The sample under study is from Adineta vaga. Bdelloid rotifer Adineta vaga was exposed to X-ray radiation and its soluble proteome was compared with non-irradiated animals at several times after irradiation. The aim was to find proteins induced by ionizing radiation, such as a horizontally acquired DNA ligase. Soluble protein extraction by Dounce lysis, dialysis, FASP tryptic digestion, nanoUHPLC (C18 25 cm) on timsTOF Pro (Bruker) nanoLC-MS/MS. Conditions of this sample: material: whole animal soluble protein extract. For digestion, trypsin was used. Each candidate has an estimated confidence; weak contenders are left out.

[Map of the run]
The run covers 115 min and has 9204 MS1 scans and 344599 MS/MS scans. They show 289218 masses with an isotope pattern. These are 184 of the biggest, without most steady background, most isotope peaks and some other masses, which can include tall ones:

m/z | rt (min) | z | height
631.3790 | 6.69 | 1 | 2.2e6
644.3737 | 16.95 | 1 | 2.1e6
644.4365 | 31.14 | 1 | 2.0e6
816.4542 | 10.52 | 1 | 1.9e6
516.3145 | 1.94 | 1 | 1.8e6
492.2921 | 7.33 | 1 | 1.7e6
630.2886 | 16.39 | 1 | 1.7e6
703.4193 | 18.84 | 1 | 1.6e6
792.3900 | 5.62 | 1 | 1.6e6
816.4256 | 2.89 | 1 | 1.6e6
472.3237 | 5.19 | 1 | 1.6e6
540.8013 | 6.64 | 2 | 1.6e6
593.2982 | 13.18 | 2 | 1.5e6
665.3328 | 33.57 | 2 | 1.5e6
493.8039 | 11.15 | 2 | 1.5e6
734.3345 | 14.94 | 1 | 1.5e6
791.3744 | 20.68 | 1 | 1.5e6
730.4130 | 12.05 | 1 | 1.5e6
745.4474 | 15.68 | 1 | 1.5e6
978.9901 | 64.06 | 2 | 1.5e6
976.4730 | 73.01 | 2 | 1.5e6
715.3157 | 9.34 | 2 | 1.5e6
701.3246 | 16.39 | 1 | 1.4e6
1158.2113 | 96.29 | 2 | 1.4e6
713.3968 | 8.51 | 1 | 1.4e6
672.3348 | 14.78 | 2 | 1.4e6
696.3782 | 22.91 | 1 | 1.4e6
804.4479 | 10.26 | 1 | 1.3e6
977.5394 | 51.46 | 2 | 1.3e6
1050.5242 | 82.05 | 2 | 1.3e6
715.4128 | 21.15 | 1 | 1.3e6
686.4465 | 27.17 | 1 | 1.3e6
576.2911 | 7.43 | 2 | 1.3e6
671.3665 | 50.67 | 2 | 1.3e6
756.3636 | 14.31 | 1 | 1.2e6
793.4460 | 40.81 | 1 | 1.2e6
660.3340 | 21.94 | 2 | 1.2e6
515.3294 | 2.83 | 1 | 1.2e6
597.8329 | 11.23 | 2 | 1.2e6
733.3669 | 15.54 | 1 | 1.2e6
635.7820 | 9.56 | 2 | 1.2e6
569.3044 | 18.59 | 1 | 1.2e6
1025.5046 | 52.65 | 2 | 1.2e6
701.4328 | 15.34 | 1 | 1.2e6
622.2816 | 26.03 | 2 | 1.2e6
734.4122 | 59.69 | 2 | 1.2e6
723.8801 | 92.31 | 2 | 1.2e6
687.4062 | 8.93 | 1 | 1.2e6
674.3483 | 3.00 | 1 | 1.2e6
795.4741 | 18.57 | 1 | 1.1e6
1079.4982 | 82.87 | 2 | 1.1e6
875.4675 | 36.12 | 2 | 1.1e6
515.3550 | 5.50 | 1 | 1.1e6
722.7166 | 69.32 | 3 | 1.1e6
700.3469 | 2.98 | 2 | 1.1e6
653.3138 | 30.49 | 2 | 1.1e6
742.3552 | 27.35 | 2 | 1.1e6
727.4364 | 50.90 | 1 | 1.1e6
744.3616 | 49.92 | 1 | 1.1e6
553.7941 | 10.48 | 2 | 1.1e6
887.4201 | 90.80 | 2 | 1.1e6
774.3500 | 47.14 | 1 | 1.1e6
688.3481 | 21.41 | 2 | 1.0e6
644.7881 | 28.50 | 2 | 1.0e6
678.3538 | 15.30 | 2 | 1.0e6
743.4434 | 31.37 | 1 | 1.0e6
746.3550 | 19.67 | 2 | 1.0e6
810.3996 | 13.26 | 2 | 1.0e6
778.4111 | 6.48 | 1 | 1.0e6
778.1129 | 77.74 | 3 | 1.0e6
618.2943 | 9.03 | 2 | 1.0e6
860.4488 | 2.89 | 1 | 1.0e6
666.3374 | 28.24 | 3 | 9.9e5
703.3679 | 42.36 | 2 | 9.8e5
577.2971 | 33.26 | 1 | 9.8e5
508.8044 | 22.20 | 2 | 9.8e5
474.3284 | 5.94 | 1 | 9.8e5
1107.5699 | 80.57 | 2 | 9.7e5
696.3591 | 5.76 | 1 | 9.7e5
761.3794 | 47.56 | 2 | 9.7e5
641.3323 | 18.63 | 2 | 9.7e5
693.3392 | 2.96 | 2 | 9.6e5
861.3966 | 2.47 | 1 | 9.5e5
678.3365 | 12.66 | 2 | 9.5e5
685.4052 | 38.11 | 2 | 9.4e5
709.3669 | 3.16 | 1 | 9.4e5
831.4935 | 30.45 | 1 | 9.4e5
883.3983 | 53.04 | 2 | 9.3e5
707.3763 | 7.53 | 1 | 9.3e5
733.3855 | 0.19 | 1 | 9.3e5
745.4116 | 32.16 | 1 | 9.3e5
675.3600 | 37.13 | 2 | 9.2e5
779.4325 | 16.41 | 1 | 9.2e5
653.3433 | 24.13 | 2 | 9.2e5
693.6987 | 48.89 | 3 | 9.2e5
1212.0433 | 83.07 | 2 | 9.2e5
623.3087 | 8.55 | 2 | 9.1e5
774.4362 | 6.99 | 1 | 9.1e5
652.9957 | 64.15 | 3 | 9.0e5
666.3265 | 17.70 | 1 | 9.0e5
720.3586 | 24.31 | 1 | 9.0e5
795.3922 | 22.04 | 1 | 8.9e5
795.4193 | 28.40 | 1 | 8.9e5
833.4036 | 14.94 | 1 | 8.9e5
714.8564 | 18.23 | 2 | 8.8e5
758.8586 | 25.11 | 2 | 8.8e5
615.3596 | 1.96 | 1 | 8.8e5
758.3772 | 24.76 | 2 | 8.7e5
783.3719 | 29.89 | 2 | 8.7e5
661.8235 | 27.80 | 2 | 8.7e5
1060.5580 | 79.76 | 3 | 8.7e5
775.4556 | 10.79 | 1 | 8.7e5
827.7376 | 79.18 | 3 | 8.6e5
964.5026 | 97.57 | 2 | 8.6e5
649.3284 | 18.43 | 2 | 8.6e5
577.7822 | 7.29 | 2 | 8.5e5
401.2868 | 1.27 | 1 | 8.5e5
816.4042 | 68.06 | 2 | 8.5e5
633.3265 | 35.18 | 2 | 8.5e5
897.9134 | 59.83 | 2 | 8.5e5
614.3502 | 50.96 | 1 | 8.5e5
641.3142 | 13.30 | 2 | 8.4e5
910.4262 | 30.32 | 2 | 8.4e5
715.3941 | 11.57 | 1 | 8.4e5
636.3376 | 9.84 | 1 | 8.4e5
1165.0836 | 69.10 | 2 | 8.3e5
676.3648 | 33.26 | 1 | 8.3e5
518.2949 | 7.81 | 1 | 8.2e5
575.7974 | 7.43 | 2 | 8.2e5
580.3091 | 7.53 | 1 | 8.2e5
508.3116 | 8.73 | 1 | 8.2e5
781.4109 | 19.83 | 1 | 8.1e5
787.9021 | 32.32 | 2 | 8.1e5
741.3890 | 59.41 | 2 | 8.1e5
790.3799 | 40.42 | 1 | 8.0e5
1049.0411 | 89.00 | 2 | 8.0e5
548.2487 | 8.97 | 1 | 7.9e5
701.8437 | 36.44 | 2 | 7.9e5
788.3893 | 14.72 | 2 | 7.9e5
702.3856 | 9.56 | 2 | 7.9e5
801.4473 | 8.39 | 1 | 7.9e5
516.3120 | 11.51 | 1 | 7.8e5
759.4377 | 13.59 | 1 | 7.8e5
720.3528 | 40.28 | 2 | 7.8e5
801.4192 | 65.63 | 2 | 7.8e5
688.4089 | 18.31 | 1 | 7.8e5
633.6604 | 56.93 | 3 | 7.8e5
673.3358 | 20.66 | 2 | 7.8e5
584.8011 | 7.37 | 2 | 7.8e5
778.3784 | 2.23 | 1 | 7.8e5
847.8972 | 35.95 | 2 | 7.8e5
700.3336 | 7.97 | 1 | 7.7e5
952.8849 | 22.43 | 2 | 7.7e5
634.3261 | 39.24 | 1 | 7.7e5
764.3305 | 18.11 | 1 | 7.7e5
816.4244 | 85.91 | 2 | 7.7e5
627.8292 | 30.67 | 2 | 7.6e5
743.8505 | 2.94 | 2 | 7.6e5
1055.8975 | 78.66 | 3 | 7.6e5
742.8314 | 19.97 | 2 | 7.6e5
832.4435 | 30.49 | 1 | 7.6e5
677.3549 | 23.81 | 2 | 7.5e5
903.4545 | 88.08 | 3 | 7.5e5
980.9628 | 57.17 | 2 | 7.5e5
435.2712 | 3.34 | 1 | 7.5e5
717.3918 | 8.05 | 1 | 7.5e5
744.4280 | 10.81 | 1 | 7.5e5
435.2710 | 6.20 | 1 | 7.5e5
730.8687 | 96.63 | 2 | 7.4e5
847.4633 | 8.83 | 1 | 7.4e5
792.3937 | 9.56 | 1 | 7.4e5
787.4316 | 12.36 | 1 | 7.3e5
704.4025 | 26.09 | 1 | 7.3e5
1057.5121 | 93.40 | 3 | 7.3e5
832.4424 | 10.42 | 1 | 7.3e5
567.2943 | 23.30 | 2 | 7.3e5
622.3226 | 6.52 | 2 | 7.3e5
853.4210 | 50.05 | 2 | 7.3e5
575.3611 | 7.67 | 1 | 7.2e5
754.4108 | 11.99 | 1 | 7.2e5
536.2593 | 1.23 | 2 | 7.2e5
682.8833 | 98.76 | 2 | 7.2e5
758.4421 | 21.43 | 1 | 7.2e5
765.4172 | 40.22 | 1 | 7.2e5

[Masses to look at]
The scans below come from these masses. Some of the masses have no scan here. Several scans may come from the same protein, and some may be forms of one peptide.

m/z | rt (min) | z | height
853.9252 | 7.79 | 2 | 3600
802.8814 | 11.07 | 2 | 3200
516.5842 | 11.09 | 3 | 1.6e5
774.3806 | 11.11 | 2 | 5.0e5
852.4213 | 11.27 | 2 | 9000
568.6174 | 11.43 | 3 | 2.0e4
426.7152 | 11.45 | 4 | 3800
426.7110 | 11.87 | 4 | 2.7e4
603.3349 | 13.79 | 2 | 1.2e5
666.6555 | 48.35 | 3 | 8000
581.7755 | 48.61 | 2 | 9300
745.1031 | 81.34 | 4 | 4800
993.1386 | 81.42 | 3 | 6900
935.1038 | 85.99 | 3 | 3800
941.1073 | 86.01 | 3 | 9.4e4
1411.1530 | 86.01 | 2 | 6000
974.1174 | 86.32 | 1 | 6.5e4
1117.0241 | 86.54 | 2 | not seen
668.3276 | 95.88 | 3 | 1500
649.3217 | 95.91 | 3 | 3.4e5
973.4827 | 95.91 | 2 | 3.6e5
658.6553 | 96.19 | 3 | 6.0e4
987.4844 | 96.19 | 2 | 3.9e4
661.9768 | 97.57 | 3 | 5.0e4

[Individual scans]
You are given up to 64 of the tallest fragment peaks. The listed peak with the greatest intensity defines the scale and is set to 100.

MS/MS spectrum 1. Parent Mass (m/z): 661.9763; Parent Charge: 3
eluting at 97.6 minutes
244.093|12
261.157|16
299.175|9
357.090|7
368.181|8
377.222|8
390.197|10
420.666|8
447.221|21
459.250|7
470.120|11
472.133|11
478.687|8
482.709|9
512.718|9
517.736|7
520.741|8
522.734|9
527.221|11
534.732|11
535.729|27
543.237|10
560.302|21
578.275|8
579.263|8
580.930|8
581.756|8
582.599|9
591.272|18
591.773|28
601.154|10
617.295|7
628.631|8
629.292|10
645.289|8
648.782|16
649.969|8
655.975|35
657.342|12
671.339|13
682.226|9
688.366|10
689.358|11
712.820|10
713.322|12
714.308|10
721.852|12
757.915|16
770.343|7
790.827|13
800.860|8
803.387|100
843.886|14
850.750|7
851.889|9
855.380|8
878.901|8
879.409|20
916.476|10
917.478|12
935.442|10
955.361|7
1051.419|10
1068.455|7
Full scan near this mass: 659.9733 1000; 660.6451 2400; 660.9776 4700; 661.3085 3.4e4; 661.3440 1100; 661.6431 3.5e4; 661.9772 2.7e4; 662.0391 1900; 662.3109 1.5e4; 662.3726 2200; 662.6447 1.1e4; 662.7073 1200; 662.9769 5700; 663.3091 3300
First choice: NLADEIKDLMDQLGEGGK with a potassium ion in place of a proton (+37.956 Da); the site is not settled (confidence 55%); NLADEIKDMLDQLGEGGK and a potassium ion in place of a proton (+37.956 Da), position not fixed by the fragments (confidence 35%)
Source protein: Myosin heavy chain (EDS130_LOCUS11407, A0A814BX04, Adineta ricciae), if the peptide is right
Interpreted peaks, assuming the first: y8 803.387; parent-H2O^3 655.975; y5 447.221; y6 560.302; b10^2 591.272; y3 261.157; b11^2 648.782; y7-NH3 671.339; internal-GEG 244.093; b12^2 iso1 713.322; y4 390.197; y17^2 935.442; b12^2 712.820; b5 543.237; y7 688.366; b3 299.175; y16^2 878.901

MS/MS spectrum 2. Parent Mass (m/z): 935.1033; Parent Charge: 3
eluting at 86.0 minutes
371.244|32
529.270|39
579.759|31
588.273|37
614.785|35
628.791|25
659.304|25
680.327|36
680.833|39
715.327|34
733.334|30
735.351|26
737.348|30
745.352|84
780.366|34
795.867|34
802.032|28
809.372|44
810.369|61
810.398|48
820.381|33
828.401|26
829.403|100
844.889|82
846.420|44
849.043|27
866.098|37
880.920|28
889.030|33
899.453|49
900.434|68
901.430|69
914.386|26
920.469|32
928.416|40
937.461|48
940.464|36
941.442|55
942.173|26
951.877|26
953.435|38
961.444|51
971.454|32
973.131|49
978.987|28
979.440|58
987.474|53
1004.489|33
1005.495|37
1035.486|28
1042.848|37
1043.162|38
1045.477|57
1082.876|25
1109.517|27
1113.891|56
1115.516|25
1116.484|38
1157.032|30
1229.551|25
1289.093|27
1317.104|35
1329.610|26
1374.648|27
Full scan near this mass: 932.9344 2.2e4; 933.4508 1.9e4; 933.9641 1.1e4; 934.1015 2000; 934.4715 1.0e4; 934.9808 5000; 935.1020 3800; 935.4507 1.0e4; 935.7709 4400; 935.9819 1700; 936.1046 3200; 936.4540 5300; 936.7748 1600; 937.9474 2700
First choice: no confident match

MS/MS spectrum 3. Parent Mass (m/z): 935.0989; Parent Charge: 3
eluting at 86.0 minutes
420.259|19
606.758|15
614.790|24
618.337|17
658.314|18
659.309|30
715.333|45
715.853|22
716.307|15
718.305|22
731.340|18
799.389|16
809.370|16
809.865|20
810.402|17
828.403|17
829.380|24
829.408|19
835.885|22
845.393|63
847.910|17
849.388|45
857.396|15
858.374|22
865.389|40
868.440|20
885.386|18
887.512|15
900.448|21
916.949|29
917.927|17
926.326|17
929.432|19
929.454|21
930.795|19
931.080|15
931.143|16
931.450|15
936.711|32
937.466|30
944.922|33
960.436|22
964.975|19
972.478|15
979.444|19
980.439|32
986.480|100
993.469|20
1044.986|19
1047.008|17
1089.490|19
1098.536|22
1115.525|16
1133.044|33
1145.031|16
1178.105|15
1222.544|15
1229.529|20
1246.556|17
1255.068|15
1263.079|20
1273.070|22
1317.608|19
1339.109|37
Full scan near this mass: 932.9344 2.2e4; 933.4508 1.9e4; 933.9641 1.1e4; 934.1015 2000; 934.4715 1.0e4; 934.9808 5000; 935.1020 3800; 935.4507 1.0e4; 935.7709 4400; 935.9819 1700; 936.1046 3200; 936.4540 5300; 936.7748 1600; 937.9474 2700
First choice: no reliable match

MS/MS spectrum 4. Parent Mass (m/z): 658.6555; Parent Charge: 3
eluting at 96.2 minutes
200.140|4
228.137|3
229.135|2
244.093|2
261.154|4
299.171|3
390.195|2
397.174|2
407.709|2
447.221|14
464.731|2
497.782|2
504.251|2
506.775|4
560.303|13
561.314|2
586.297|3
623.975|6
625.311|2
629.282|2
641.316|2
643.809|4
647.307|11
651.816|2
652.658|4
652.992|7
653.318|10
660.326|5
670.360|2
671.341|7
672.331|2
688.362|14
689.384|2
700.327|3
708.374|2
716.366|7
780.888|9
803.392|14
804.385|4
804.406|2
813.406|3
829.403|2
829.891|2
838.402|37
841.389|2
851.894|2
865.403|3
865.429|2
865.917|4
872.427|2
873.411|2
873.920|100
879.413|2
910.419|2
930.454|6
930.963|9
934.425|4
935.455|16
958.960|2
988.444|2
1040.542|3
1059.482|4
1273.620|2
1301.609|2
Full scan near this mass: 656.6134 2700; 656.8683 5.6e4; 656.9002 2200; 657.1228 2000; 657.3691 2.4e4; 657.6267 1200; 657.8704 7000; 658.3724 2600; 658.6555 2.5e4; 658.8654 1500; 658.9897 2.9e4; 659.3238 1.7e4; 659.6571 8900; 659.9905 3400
First choice: none found

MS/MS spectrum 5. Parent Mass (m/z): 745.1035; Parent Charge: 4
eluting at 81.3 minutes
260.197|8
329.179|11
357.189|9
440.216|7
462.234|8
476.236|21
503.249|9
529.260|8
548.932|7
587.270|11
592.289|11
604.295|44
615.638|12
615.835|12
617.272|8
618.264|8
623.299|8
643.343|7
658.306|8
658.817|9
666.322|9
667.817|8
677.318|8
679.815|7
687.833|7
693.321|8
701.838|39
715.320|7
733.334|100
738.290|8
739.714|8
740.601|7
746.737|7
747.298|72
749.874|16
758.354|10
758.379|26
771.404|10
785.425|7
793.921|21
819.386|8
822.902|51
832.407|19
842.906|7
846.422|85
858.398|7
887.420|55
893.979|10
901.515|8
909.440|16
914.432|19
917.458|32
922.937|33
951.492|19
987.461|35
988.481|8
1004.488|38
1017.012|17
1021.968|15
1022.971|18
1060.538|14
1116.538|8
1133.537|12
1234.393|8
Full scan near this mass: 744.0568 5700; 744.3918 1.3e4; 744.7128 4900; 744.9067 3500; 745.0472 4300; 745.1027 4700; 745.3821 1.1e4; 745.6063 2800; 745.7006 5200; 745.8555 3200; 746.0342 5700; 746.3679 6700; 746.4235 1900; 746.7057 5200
First choice: RAEMEKEELQSALEEAESALEQEEAK (confidence 99%)
Source protein: Myosin heavy chain (EDS130_LOCUS11407, A0A814BX04, Adineta ricciae)
Interpreted peaks: y6 733.334; y7 846.422; b15^2 887.420; b14^2 822.902; y5 604.295; b12^2 701.838; y9 1004.488; b17^2 987.461; b16^2 922.937; y8 917.458; b13^2 758.379; y4 476.236; b16-NH3^2 914.432; b18-H2O^2 1021.968; y10 1133.537; y5-NH3 587.270; y3-H2O 329.179; b11^2 666.322; b3 357.189; y12-H2O^2 658.306; b5 617.272; b9 1116.538; b12-NH3^2 693.321; y6-H2O 715.320; y16-H2O^2 858.398; b14^3 548.932; parent-H2O^4 740.601

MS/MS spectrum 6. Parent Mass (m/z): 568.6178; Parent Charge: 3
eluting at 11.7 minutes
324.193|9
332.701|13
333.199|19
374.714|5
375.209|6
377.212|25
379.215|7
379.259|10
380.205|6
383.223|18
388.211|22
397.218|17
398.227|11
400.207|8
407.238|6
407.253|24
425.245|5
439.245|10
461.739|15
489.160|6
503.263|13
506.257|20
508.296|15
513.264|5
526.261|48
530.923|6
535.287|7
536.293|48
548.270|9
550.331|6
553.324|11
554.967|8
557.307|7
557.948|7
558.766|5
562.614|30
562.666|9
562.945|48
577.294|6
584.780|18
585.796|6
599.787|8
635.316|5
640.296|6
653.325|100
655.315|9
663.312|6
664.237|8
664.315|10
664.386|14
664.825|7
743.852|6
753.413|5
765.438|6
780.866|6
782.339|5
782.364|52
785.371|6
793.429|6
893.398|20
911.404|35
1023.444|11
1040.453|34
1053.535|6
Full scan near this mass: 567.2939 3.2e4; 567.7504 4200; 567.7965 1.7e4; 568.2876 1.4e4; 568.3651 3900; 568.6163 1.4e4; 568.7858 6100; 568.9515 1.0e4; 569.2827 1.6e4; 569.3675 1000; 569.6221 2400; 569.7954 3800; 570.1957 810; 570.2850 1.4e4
First choice: RIHEKEEEFETTR (confidence 99%)
Source protein: Myosin heavy chain (EDS130_LOCUS11407, A0A814BX04, Adineta ricciae)
Interpreted peaks: y5 653.325; y6 782.364; b4 536.293; parent-NH3^3 562.945; b8^2 526.261; y7 911.404; y8 1040.453; parent-H2O^3 562.614; y3 377.212; b3 407.253; b6-H2O^2 388.211; y7-H2O 893.398; y4 506.257; y9^2 584.780; b6^2 397.218; a4 508.296; b7^2 461.739; b5 664.386; b5^2 332.701; a3 379.259; b10^2 664.315; b10-H2O^2 655.315; b9^2 599.787; a6 765.438; y10-H2O^2 640.296; b6 793.429; y5-H2O 635.316

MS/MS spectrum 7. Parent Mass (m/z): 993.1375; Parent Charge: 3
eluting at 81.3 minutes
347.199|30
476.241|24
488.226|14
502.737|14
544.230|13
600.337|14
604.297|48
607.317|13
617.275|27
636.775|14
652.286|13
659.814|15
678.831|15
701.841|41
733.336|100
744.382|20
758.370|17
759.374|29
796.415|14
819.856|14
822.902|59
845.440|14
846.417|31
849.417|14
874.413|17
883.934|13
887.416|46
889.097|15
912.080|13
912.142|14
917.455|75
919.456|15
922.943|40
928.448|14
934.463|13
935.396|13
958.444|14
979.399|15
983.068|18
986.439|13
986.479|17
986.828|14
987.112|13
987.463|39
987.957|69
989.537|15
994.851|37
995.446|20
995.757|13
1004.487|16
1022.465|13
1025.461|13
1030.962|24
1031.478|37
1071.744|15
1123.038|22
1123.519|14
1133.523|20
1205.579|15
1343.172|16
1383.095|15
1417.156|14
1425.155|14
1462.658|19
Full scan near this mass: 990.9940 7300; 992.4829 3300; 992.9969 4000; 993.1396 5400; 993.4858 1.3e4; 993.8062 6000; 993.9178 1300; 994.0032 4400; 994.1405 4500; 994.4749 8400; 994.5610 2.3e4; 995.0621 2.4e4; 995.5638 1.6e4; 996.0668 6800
The same neutral mass as scan 5, in a different charge state and at about the same time. Recurring here: that scan's b17^2, y4, y5, y6, y7, y8, y9 and y10.
First choice: RAEMEKEELQSALEEAESALEQEEAK (confidence 99%)
Source protein: Myosin heavy chain (EDS130_LOCUS11407, A0A814BX04, Adineta ricciae)
Interpreted peaks: y6 733.336; y8 917.455; b17^2 iso1 987.957; b14^2 822.902; y5 604.297; b15^2 887.416; b12^2 701.841; b16^2 922.943; b17^2 987.463; y7 846.417; y3 347.199; b5 617.275; b18^2 1030.962; y4 476.241; b20^2 1123.038; y10 1133.523; y13 1462.658; y9-H2O 986.479; b13^2 758.370; b7 874.413; y9 1004.487; b4 488.226; b18-NH3^2 1022.465; b8-NH3 986.439

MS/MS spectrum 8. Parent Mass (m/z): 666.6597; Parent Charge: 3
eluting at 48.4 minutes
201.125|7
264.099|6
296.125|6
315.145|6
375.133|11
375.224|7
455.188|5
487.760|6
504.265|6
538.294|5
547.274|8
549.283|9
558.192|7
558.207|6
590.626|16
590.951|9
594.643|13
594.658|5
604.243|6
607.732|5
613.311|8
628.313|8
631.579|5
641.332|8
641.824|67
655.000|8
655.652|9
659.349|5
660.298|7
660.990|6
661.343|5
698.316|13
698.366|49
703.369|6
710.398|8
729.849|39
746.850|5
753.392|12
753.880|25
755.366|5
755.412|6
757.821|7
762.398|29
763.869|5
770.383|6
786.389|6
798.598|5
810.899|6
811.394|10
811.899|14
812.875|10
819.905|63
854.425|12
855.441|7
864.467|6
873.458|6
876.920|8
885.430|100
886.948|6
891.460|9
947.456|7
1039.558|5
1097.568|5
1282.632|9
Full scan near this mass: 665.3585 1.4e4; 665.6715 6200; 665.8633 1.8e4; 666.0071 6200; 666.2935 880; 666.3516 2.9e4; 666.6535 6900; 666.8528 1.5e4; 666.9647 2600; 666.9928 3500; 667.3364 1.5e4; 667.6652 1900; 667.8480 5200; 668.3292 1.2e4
First choice: DLMDQLGEGGKNVHELDK (confidence 99%)
Source protein: Myosin heavy chain (EDS130_LOCUS11407, A0A814BX04, Adineta ricciae)
Interpreted peaks: y16^2 885.430; y12^2 641.824; y15^2 819.905; y13^2 698.366; y14^2 762.398; y14-NH3^2 753.880; y16^3 590.626; y15-NH3^2 iso1 811.899; b6-H2O 698.316; y14-H2O^2 753.392; y7 854.425; internal-MDQ 375.133; y15-NH3^2 811.394; y12 1282.632; y5 641.332; y16-NH3^2 876.920; y11^2 613.311; y17^3 628.313; a2 201.125; y3 375.224; parent-NH3^3 660.990; y4 504.265; y15-H2O^2 810.899; y9 1039.558

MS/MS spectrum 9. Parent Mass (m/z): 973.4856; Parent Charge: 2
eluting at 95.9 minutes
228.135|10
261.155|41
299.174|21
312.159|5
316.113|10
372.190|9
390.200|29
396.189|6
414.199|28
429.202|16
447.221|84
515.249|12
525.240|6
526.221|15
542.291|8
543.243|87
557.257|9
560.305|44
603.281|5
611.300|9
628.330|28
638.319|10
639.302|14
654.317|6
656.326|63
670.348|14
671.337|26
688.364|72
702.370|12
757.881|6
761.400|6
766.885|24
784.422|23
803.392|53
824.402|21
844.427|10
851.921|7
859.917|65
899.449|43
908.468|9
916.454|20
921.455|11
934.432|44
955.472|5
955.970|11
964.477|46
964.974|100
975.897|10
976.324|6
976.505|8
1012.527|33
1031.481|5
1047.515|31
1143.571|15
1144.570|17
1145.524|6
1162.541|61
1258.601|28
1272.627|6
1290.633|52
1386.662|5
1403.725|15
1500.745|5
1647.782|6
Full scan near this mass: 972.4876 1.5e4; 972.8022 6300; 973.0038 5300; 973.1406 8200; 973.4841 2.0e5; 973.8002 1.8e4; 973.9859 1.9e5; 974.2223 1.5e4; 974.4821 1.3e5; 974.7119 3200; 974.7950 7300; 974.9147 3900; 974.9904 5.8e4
First choice: NLADEIKDLMDQLGEGGK (confidence 99%)
Source protein: Myosin heavy chain (EDS130_LOCUS11407, A0A814BX04, Adineta ricciae)
Interpreted peaks: parent-NH3^2 964.974; b5 543.243; y5 447.221; y7 688.364; y16^2 859.917; b6 656.326; y11 1162.541; y8 803.392; y12 1290.633; parent-H2O^2 964.477; y9 934.432; y6 560.305; b8 899.449; y3 261.155; b9 1012.527; y10 1047.515; y4 390.200; b11 1258.601; b4 414.199; a6 628.330; y7-NH3 671.337; y14^2 766.885; b7 784.422; y15^2 824.402; b3 299.174; y17^2 916.454; b10 iso1 1144.570; internal-LADE 429.202; b5-NH3 526.221; y13 1403.725; b10 1143.571; y7-H2O 670.348; b6-NH3 639.302; a5 515.249; y13^2 702.370; b2 228.135; internal-ADE 316.113; b6-H2O 638.319; y4-H2O 372.190; y6-H2O 542.291; y12-H2O 1272.627; y14-H2O^2 757.881; y15 1647.782; b4-H2O 396.189; y11-NH3 1145.524; b12 1386.662

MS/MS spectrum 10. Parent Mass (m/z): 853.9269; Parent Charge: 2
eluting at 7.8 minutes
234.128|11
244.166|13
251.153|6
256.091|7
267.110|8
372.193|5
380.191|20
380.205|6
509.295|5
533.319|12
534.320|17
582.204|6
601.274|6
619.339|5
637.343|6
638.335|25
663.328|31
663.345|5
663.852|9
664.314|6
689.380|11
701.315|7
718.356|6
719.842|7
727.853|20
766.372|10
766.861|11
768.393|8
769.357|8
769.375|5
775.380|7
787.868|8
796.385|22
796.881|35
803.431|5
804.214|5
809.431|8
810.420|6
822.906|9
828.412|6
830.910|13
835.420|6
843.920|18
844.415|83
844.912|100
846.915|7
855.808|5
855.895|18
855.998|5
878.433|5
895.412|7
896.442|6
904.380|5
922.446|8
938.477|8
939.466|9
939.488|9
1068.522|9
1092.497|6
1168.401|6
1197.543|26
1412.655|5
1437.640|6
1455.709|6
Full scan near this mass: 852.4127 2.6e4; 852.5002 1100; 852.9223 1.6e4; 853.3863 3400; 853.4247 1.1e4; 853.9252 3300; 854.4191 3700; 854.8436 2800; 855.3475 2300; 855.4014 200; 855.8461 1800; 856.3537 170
First choice: IHEKEEEFETTRR isolated at M+3 (confidence 75%)
Source protein: Myosin heavy chain (EDS130_LOCUS11407, A0A814BX04, Adineta ricciae), if the peptide is right
Interpreted peaks: parent-NH3^2 iso2 844.912; parent-NH3^2 iso1 844.415; b3 380.191; parent-NH3^2 843.920; y4 iso1 534.320; y4 533.319; b6 766.372; y7 iso1 939.488; y6 809.431; y7 938.477; b7 895.412; b2 251.153; y11-H2O^2 718.356; b5 637.343

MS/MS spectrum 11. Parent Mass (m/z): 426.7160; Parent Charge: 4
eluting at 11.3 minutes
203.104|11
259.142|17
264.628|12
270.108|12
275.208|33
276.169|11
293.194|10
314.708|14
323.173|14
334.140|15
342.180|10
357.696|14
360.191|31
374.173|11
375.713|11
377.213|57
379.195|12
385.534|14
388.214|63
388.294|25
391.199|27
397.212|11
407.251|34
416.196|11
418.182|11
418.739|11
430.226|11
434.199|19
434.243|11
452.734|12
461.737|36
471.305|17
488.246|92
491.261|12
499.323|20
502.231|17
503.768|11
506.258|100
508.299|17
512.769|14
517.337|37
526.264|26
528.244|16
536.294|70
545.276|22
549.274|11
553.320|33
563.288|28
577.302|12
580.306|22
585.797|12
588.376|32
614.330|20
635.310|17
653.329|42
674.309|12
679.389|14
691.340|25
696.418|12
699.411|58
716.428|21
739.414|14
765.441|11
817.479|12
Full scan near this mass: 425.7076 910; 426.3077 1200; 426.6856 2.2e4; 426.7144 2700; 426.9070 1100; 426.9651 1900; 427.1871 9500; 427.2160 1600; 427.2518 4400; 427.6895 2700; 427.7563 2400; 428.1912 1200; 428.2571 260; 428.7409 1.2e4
The same neutral mass as scan 6, in a different charge state and at about the same time. Shared peaks include that scan's b3, b4, b6^2, b7^2, b8^2, y3, y4 and y5.
First choice: RIHEKEEEFETTR (confidence 99%)
Source protein: Myosin heavy chain (EDS130_LOCUS11407, A0A814BX04, Adineta ricciae)
Interpreted peaks: y4 506.258; y4-H2O 488.246; b4 536.294; b6-H2O^2 388.214; y3 377.213; y5 653.329; b7^2 461.737; b3 407.251; y3-NH3 360.191; b8^2 526.264; y5-H2O 635.310; a4 508.299; y2-NH3 259.142; b7-H2O^2 452.734; internal-TT 203.104; b6^2 397.212; y2 276.169

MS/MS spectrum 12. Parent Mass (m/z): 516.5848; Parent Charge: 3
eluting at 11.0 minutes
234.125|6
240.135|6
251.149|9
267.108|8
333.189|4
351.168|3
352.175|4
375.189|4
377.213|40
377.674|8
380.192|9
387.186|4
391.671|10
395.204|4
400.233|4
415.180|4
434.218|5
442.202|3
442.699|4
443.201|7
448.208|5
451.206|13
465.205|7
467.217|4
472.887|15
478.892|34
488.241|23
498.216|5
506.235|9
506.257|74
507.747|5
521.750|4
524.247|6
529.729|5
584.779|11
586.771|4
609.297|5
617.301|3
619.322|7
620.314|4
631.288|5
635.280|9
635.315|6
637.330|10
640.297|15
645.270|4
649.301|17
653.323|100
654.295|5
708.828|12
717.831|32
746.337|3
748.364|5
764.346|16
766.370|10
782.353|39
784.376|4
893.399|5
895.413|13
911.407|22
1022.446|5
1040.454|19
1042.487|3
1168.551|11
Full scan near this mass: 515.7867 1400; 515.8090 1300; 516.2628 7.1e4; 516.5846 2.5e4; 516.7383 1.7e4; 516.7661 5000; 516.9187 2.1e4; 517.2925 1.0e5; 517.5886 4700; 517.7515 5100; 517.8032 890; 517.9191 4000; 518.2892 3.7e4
Relative to scan 6, the neutral mass is about 156.10 Da lighter. The peaks in common include that scan's y3, y4, y5, y6, y7, y8 and y9^2. Shifted by that mass, divided by the ion's charge: that scan's b3 to 251.149 (b2 here), b4 to 380.192 (b3 here), b6 to 637.330 (b5 here), b8^2 to 448.208 (b7^2 here), b9^2 to 521.750 (b8^2 here).
First choice: IHEKEEEFETTR (confidence 99%)
Source protein: Myosin heavy chain (EDS130_LOCUS11407, A0A814BX04, Adineta ricciae)
Interpreted peaks: y5 653.323; y4 506.257; y3 377.213; y6 782.353; y11^2 717.831; y4-H2O 488.241; y7 911.407; y8 1040.454; y10^2 649.301; y6-H2O 764.346; y10-H2O^2 640.297; b7 895.413; y11-H2O^2 708.828; y9^2 584.779; y9 1168.551; b6 766.370; b5 637.330; b2 251.149; b3 380.192; internal-HE 267.108; b5-H2O 619.322; y5-H2O 635.315; internal-HEKE 524.247; b6-H2O 748.364; b7^2 448.208; y7-H2O 893.399; y8-H2O 1022.446; internal-EKE 387.186; b5-NH3 620.314; internal-HEK 395.204; b8^2 521.750; b8 1042.487

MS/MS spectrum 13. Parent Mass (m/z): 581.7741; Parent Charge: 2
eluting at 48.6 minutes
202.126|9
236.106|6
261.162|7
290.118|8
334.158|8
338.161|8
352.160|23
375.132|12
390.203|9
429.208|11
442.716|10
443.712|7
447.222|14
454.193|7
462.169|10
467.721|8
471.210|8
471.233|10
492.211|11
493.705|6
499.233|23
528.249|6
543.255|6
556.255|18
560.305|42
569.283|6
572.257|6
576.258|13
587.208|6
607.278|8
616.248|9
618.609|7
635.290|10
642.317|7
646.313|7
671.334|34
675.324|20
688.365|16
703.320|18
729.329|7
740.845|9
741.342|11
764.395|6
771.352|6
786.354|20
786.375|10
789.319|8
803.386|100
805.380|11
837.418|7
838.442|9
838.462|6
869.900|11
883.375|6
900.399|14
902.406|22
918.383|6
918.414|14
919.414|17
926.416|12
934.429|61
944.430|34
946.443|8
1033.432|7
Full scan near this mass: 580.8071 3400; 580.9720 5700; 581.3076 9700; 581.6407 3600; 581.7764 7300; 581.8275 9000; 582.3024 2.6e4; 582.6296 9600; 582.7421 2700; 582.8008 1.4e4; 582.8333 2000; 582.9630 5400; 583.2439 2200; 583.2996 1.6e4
Against scan 9, this peptide measures about 783.42 Da lighter. Recurring here: scan 9's y4, y5, y6, y7, y8 and y9.
First choice: DLMDQLGEGGK (confidence 99%)
Source protein: Myosin heavy chain (EDS130_LOCUS11407, A0A814BX04, Adineta ricciae)
Interpreted peaks: y8 803.386; y9 934.429; y6 560.305; y7-NH3 671.334; b8 902.406; y8-NH3 786.354; y7 688.365; y5 447.222; internal-MDQ 375.132; y5-H2O 429.208; y4 390.203; y9^2 467.721

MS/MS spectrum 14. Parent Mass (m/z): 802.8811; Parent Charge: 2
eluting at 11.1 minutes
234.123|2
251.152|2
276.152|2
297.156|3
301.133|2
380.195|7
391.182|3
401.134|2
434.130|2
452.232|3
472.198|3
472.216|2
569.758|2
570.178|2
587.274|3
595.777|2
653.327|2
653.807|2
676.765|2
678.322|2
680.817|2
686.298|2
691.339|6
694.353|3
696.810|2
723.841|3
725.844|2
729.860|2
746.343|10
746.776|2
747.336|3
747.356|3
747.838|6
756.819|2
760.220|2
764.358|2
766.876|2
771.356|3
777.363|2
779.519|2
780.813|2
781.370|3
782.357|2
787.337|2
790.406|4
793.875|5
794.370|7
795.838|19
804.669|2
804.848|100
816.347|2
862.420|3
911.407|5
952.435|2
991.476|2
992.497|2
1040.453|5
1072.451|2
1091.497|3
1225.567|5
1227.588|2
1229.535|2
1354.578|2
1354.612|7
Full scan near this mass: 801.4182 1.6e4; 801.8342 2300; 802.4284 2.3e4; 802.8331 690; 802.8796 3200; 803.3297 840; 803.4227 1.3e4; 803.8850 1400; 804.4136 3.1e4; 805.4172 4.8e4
Relative to scan 12, the neutral mass is about 57.02 Da heavier. Recurring here: that scan's b2, b3, y5, y6, y7 and y8. Shifted by that mass, divided by the ion's charge: scan 12's b5 to 694.353, b7 to 952.435, y9 to 1225.567, y11^2 to 746.343.
First choice: IHEK[Carbamidomethyl]EEEFETTR (confidence 75%)
Source protein: Myosin heavy chain (EDS130_LOCUS11407, A0A814BX04, Adineta ricciae), if the peptide is right
Interpreted peaks: y11^2 746.343; b3 380.195; y10 1354.612; parent-NH3^2 794.370; y7 911.407; y9 1225.567; parent-H2O^2 793.875; y8 1040.453; b5 694.353; b2 251.152; y5 653.327; y6 782.357; b7 952.435; y6-H2O 764.358

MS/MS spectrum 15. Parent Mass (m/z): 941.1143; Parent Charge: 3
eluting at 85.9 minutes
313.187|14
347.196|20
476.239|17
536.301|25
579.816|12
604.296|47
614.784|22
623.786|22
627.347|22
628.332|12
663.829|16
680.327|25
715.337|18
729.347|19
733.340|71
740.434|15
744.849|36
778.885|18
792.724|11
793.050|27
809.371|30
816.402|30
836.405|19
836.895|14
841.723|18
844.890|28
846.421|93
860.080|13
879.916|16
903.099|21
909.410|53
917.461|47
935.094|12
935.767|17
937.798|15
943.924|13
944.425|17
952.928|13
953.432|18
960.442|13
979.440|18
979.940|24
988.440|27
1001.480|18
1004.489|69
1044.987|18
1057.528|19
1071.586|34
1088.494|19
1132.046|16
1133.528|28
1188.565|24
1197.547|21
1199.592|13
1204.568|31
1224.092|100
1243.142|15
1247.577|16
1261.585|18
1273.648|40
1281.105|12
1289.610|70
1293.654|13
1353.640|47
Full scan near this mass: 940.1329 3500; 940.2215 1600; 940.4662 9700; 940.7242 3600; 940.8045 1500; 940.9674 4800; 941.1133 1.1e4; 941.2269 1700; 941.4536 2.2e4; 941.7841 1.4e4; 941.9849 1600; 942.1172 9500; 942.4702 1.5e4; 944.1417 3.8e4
Relative to scan 5, this peptide measures about 156.06 Da lighter. The peaks in common include that scan's y4, y5, y6, y7, y8, y9 and y10. Moved by the same mass, divided by the ion's charge: that scan's b15^2 to 809.371 (b14^2 here), b16^2 to 844.890 (b15^2 here), b17^2 to 909.410 (b16^2 here).
First choice: AEMEKEELQSALEEAESALEQEEAK (confidence 90%)
Source protein: Myosin heavy chain (EDS130_LOCUS11407, A0A814BX04, Adineta ricciae)
Interpreted peaks: y7 846.421; y6 733.340; y9 1004.489; b16^2 909.410; y5 604.296; y8 917.461; b13^2 744.849; y11 1204.568; b14^2 809.371; b15^2 844.890; y10 1133.528; b18^2 988.440; b12^2 680.327; b18-NH3^2 979.940; b11^2 623.786; b11-H2O^2 614.784; y3 347.196; b9 1088.494; b19^2 1044.987; b18-H2O^2 979.440; b17^2 iso1 953.432; y4 476.239; b17-H2O^2 iso1 944.425; b17^2 952.928; b8 960.442; b17-H2O^2 943.924; parent-H2O^3 935.094

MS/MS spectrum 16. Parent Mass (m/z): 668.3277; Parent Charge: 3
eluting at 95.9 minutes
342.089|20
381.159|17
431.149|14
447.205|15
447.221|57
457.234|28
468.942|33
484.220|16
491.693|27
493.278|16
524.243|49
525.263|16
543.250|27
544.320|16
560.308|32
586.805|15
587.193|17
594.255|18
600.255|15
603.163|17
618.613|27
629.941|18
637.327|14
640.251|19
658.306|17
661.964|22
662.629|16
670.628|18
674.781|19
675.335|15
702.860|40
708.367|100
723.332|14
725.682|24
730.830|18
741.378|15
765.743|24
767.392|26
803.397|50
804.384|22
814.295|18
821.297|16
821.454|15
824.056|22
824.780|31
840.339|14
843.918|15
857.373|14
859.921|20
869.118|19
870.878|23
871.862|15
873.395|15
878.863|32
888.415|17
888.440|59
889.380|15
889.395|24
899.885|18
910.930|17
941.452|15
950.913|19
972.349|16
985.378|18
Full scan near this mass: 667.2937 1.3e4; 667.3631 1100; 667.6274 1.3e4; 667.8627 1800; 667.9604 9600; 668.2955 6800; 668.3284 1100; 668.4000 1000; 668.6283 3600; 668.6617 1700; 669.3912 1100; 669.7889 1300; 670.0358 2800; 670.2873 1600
First choice: NLADEIK[Carbamidomethyl]DLMDQLGEGGK (confidence 25%); [Carbamidomethyl]-NLADEIKDLMDQLGEGGK (confidence 5%)
Source protein: Myosin heavy chain (EDS130_LOCUS11407, A0A814BX04, Adineta ricciae), if the peptide is right
Interpreted peaks, assuming the first: y5 447.221; y8 803.397; y6 560.308; b5 543.250; b11^2 658.306; y16^2 888.415; y15-H2O^2 843.918

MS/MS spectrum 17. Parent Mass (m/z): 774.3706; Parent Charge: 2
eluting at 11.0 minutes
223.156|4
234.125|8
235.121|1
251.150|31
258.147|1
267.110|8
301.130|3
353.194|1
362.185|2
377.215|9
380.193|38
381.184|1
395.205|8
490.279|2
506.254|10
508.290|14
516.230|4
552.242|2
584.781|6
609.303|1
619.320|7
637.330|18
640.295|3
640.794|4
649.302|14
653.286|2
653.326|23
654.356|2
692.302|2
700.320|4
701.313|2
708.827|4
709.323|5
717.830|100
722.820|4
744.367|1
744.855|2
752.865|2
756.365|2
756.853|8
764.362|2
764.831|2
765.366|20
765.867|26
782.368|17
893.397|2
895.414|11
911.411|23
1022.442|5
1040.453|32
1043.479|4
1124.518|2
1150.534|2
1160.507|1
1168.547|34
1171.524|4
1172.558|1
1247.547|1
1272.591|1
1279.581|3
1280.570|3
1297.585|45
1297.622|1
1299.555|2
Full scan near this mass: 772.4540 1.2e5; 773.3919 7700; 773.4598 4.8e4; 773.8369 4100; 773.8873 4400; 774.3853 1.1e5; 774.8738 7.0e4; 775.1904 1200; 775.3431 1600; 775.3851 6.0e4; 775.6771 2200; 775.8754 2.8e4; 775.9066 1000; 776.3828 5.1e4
The same neutral mass as scan 12, at another charge and at about the same time. The peaks in common include scan 12's y5, y6, y7, y8, y9, y9^2, y10^2 and y11^2.
First choice: IHEKEEEFETTR (confidence 99%)
Source protein: Myosin heavy chain (EDS130_LOCUS11407, A0A814BX04, Adineta ricciae)
Interpreted peaks: y11^2 717.830; y10 1297.585; b3 380.193; y9 1168.547; y8 1040.453; b2 251.150; parent-NH3^2 765.867; y5 653.326; y7 911.411; parent-H2O^2 765.366; b5 637.330; y6 782.368; b4 508.290; y10^2 649.302; b7 895.414; y4 506.254; y3 377.215; internal-HE 267.110; internal-HEK 395.205; b5-H2O 619.320; y9^2 584.781; y8-H2O 1022.442; y11-NH3^2 709.323; y11-H2O^2 708.827; a2 223.156; y10-NH3^2 640.794; b9 1171.524; internal-EKEE 516.230; y10-NH3 1280.570; y10-H2O^2 640.295; y10-H2O 1279.581; y6-H2O 764.362; b4-H2O 490.279; y7-H2O 893.397; b3-H2O 362.185; y9-H2O 1150.534; b10 1272.591; internal-EK 258.147

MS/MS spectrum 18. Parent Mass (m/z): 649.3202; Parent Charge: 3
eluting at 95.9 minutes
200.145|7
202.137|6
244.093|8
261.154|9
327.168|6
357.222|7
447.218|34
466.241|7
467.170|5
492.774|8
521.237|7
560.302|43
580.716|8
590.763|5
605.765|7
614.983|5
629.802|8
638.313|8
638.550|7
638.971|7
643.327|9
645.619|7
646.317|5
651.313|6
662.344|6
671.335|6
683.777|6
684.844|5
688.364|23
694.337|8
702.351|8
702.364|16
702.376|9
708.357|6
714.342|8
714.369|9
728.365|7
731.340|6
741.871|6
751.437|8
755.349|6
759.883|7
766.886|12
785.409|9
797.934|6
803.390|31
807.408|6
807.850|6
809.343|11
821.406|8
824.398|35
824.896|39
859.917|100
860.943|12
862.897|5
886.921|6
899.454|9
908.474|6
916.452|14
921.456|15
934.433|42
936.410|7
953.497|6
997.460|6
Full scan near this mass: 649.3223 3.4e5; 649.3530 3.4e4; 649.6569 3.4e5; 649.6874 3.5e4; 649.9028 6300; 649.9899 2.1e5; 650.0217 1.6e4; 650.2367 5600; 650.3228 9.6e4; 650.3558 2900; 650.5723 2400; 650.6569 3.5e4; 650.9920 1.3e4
Same neutral mass as scan 9, in a different charge state and at about the same time. The peaks in common include scan 9's y7, y8, y9, y13^2, y14^2, y15^2, y16^2 and y17^2.
First choice: NLADEIKDLMDQLGEGGK (confidence 99%)
Source protein: Myosin heavy chain (EDS130_LOCUS11407, A0A814BX04, Adineta ricciae)
Interpreted peaks: y16^2 859.917; y6 560.302; y9 934.433; y15^2 iso1 824.896; y15^2 824.398; y5 447.218; y8 803.390; y7 688.364; y13^2 702.364; y17^2 916.452; y14^2 766.886; b8 899.454; y3 261.154; parent-H2O^3 643.327; internal-DQ 244.093; b11^2 629.802; b6-H2O 638.313; y7-NH3 671.335

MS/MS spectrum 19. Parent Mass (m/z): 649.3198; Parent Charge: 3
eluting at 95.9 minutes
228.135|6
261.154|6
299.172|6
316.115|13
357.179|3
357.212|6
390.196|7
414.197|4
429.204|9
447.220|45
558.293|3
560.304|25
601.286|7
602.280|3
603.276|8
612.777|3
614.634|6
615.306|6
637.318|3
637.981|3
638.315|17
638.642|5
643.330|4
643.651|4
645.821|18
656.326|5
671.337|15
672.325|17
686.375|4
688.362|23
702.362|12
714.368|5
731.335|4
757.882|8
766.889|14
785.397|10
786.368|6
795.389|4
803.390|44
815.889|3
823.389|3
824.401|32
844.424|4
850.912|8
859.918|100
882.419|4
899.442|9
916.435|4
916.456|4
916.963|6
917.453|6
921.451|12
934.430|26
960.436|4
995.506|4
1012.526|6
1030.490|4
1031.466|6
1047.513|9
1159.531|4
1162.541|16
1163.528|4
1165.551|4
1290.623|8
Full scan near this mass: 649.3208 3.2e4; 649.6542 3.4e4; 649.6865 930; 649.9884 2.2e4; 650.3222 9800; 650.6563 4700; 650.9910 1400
The same precursor as scan 18 and at about the same time. The peaks in common include that scan's y7, y8, y9, y13^2, y14^2, y15^2, y16^2 and y17^2.
First choice: NLADEIKDLMDQLGEGGK (confidence 99%)
Source protein: Myosin heavy chain (EDS130_LOCUS11407, A0A814BX04, Adineta ricciae)
Interpreted peaks: y16^2 859.918; y5 447.220; y8 803.390; y15^2 824.401; y9 934.430; y6 560.304; y7 688.362; y12^2 645.821; b6-H2O 638.315; y11 1162.541; y7-NH3 671.337; y14^2 766.889; internal-ADE 316.115; y13^2 702.362; b8 899.442; y10 1047.513; y5-H2O 429.204; y14-H2O^2 757.882; y16-H2O^2 850.912; y12 1290.623; y4 390.196; y17^2 iso1 916.963; y3 261.154; b9 1012.526; b2 228.135; b3 299.172; y8-NH3 786.368; internal-IKD 357.212; b6 656.326; y10-NH3 1030.490; b4 414.197; parent-NH3^3 643.651; b8-NH3 882.419; y17^2 916.456; b9-NH3 995.506; internal-DQL 357.179; y15-NH3^2 815.889; y12-NH3^2 637.318

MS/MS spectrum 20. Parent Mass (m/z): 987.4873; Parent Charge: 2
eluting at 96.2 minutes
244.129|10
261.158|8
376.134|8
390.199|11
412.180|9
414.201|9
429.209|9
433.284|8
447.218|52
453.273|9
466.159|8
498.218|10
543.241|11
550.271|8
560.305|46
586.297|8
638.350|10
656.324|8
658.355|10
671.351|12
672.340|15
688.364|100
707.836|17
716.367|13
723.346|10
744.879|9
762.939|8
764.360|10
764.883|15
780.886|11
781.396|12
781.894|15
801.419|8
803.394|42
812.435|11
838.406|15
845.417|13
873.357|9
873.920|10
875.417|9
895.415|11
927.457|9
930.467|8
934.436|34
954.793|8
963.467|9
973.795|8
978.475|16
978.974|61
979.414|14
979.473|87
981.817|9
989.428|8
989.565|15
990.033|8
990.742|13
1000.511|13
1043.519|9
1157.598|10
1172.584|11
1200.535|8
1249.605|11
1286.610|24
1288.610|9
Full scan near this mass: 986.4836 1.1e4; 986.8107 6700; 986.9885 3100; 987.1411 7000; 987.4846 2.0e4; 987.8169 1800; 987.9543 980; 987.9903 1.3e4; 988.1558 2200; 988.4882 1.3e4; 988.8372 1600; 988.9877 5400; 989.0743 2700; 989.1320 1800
First choice: no confident match

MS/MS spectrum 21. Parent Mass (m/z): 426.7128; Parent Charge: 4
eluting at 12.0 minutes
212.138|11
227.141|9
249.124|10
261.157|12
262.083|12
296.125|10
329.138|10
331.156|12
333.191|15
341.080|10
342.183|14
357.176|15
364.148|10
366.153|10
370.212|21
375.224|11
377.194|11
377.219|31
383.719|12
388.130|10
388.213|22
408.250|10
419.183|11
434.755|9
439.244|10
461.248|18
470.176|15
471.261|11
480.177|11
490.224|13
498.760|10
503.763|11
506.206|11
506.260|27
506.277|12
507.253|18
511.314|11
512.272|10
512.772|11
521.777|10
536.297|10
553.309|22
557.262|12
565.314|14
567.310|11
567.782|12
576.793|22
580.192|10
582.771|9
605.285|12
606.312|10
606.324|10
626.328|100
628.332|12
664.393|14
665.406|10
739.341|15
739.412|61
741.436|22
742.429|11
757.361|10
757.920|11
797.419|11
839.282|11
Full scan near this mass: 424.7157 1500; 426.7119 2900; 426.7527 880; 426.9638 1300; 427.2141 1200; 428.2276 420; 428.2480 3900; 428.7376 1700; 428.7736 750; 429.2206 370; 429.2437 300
Same neutral mass as scan 6, at another charge and at about the same time. Recurring here: scan 6's b4, b5, y3 and y4.
First choice: RIHEKEEEFETTR (confidence 65%)
Source protein: Myosin heavy chain (EDS130_LOCUS11407, A0A814BX04, Adineta ricciae), if the peptide is right
Interpreted peaks: y3 377.219; y4 506.260; b6-H2O^2 388.213; b5 664.393; b4 536.297

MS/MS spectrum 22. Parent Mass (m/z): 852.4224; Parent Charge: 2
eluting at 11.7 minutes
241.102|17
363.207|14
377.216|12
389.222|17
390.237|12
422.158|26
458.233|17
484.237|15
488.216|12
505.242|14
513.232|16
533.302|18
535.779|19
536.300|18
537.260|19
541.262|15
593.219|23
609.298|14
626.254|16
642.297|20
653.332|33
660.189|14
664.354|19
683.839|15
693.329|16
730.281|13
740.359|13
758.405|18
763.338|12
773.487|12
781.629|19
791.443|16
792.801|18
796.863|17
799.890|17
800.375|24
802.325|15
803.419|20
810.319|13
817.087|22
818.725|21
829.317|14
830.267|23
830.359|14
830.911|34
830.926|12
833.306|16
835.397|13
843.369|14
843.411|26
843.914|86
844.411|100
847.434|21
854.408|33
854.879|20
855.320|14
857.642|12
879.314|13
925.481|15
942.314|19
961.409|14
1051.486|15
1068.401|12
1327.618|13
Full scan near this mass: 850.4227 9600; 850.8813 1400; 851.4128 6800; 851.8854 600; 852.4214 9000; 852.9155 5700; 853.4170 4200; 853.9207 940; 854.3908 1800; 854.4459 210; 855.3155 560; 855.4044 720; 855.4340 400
Same neutral mass as scan 6, at another charge and at about the same time. The peaks in common include that scan's b4, y3 and y5.
First choice: RIHEKEEEFETTR (confidence 90%)
Source protein: Myosin heavy chain (EDS130_LOCUS11407, A0A814BX04, Adineta ricciae)
Interpreted peaks: parent-NH3^2 iso1 844.411; parent-NH3^2 843.914; y5 653.332; parent-H2O^2 843.411; b4 536.300; b10 1327.618; y3 377.216

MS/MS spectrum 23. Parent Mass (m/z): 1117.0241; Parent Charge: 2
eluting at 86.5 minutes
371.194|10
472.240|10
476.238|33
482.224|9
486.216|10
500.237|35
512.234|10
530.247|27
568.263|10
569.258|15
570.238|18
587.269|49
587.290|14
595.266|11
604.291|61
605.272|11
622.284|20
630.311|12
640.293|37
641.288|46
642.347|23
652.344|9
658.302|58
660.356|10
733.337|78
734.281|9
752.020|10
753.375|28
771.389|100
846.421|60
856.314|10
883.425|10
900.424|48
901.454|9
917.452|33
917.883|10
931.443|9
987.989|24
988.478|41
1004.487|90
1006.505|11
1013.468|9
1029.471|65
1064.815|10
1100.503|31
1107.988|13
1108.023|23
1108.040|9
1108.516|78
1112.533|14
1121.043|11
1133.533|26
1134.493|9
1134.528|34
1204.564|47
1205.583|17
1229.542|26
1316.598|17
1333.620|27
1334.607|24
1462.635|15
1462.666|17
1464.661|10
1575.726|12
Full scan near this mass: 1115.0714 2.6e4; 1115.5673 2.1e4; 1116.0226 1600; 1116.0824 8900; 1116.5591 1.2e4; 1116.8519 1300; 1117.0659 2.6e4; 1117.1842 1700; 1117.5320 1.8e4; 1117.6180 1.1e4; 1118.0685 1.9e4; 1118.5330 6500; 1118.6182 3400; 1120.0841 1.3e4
Against scan 15, this peptide measures about 588.29 Da lighter. The peaks in common include scan 15's y4, y5, y6, y7, y8, y9, y10 and y11.
First choice: EELQSALEEAESALEQEEAK (confidence 99%)
Source protein: Myosin heavy chain (EDS130_LOCUS11407, A0A814BX04, Adineta ricciae)
Interpreted peaks: b7 771.389; y9 1004.487; parent-NH3^2 1108.516; y6 733.337; b9 1029.471; y5 604.291; y7 846.421; b6 658.302; b5 587.269; b8 900.424; y11 1204.564; b6-NH3 641.288; b6-H2O 640.293; b4 500.237; y10 iso1 1134.528; y8 917.452; y4 476.238; b10 1100.503; b7-H2O 753.375; y12 1333.620; y10 1133.533; b11 1229.542; y18^2 987.989; parent-H2O^2 1108.023; b5-NH3 570.238; b12 1316.598; y13 1462.666; b5-H2O 569.258; a6 630.311; y14 1575.726; internal-ELQ 371.194; a4 472.240; y17^2 931.443; b4-H2O 482.224

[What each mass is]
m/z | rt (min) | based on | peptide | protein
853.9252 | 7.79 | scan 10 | IHEKEEEFETTRR isolated at M+3 (uncertain) | Myosin heavy chain (A0A814BX04), if the peptide is right
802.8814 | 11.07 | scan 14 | IHEK[Carbamidomethyl]EEEFETTR (uncertain) | Myosin heavy chain (A0A814BX04), if the peptide is right
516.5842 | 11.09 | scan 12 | IHEKEEEFETTR | Myosin heavy chain (A0A814BX04)
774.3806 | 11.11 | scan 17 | IHEKEEEFETTR | Myosin heavy chain (A0A814BX04)
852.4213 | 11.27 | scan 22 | RIHEKEEEFETTR | Myosin heavy chain (A0A814BX04)
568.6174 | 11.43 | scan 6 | RIHEKEEEFETTR | Myosin heavy chain (A0A814BX04)
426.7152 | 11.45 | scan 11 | RIHEKEEEFETTR | Myosin heavy chain (A0A814BX04)
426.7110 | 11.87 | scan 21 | RIHEKEEEFETTR (uncertain) | Myosin heavy chain (A0A814BX04), if the peptide is right
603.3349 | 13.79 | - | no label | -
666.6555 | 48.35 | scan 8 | DLMDQLGEGGKNVHELDK | Myosin heavy chain (A0A814BX04)
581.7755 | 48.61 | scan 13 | DLMDQLGEGGK | Myosin heavy chain (A0A814BX04)
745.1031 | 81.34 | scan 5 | RAEMEKEELQSALEEAESALEQEEAK | Myosin heavy chain (A0A814BX04)
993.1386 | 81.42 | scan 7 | RAEMEKEELQSALEEAESALEQEEAK | Myosin heavy chain (A0A814BX04)
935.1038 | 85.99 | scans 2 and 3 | no label | -
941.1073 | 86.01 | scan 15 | AEMEKEELQSALEEAESALEQEEAK | Myosin heavy chain (A0A814BX04)
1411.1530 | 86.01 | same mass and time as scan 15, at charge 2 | AEMEKEELQSALEEAESALEQEEAK | Myosin heavy chain (A0A814BX04)
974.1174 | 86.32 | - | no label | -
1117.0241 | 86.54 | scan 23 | EELQSALEEAESALEQEEAK | Myosin heavy chain (A0A814BX04)
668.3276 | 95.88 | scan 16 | NLADEIK[Carbamidomethyl]DLMDQLGEGGK (only a guess) | Myosin heavy chain (A0A814BX04), if the peptide is right
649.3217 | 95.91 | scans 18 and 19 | NLADEIKDLMDQLGEGGK | Myosin heavy chain (A0A814BX04)
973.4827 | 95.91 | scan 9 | NLADEIKDLMDQLGEGGK | Myosin heavy chain (A0A814BX04)
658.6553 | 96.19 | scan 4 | no label | -
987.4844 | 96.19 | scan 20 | no label | -
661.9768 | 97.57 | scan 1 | NLADEIKDLMDQLGEGGK and a potassium ion in place of a proton (+37.956 Da), position not fixed by the fragments (uncertain) | Myosin heavy chain (A0A814BX04), if the peptide is right

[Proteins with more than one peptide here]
- Scans 5, 6, 7, 8, 9, 11, 12, 13, 15, 17, 18, 19, 22 and 23: 8 peptides of Myosin heavy chain (EDS130_LOCUS11407, A0A814BX04, Adineta ricciae). These scans cover residues 1505-1529, 1533-1558 and 1576-1588 of its 1960 residues. Scans 1, 10, 14, 16 and 21 may belong here too.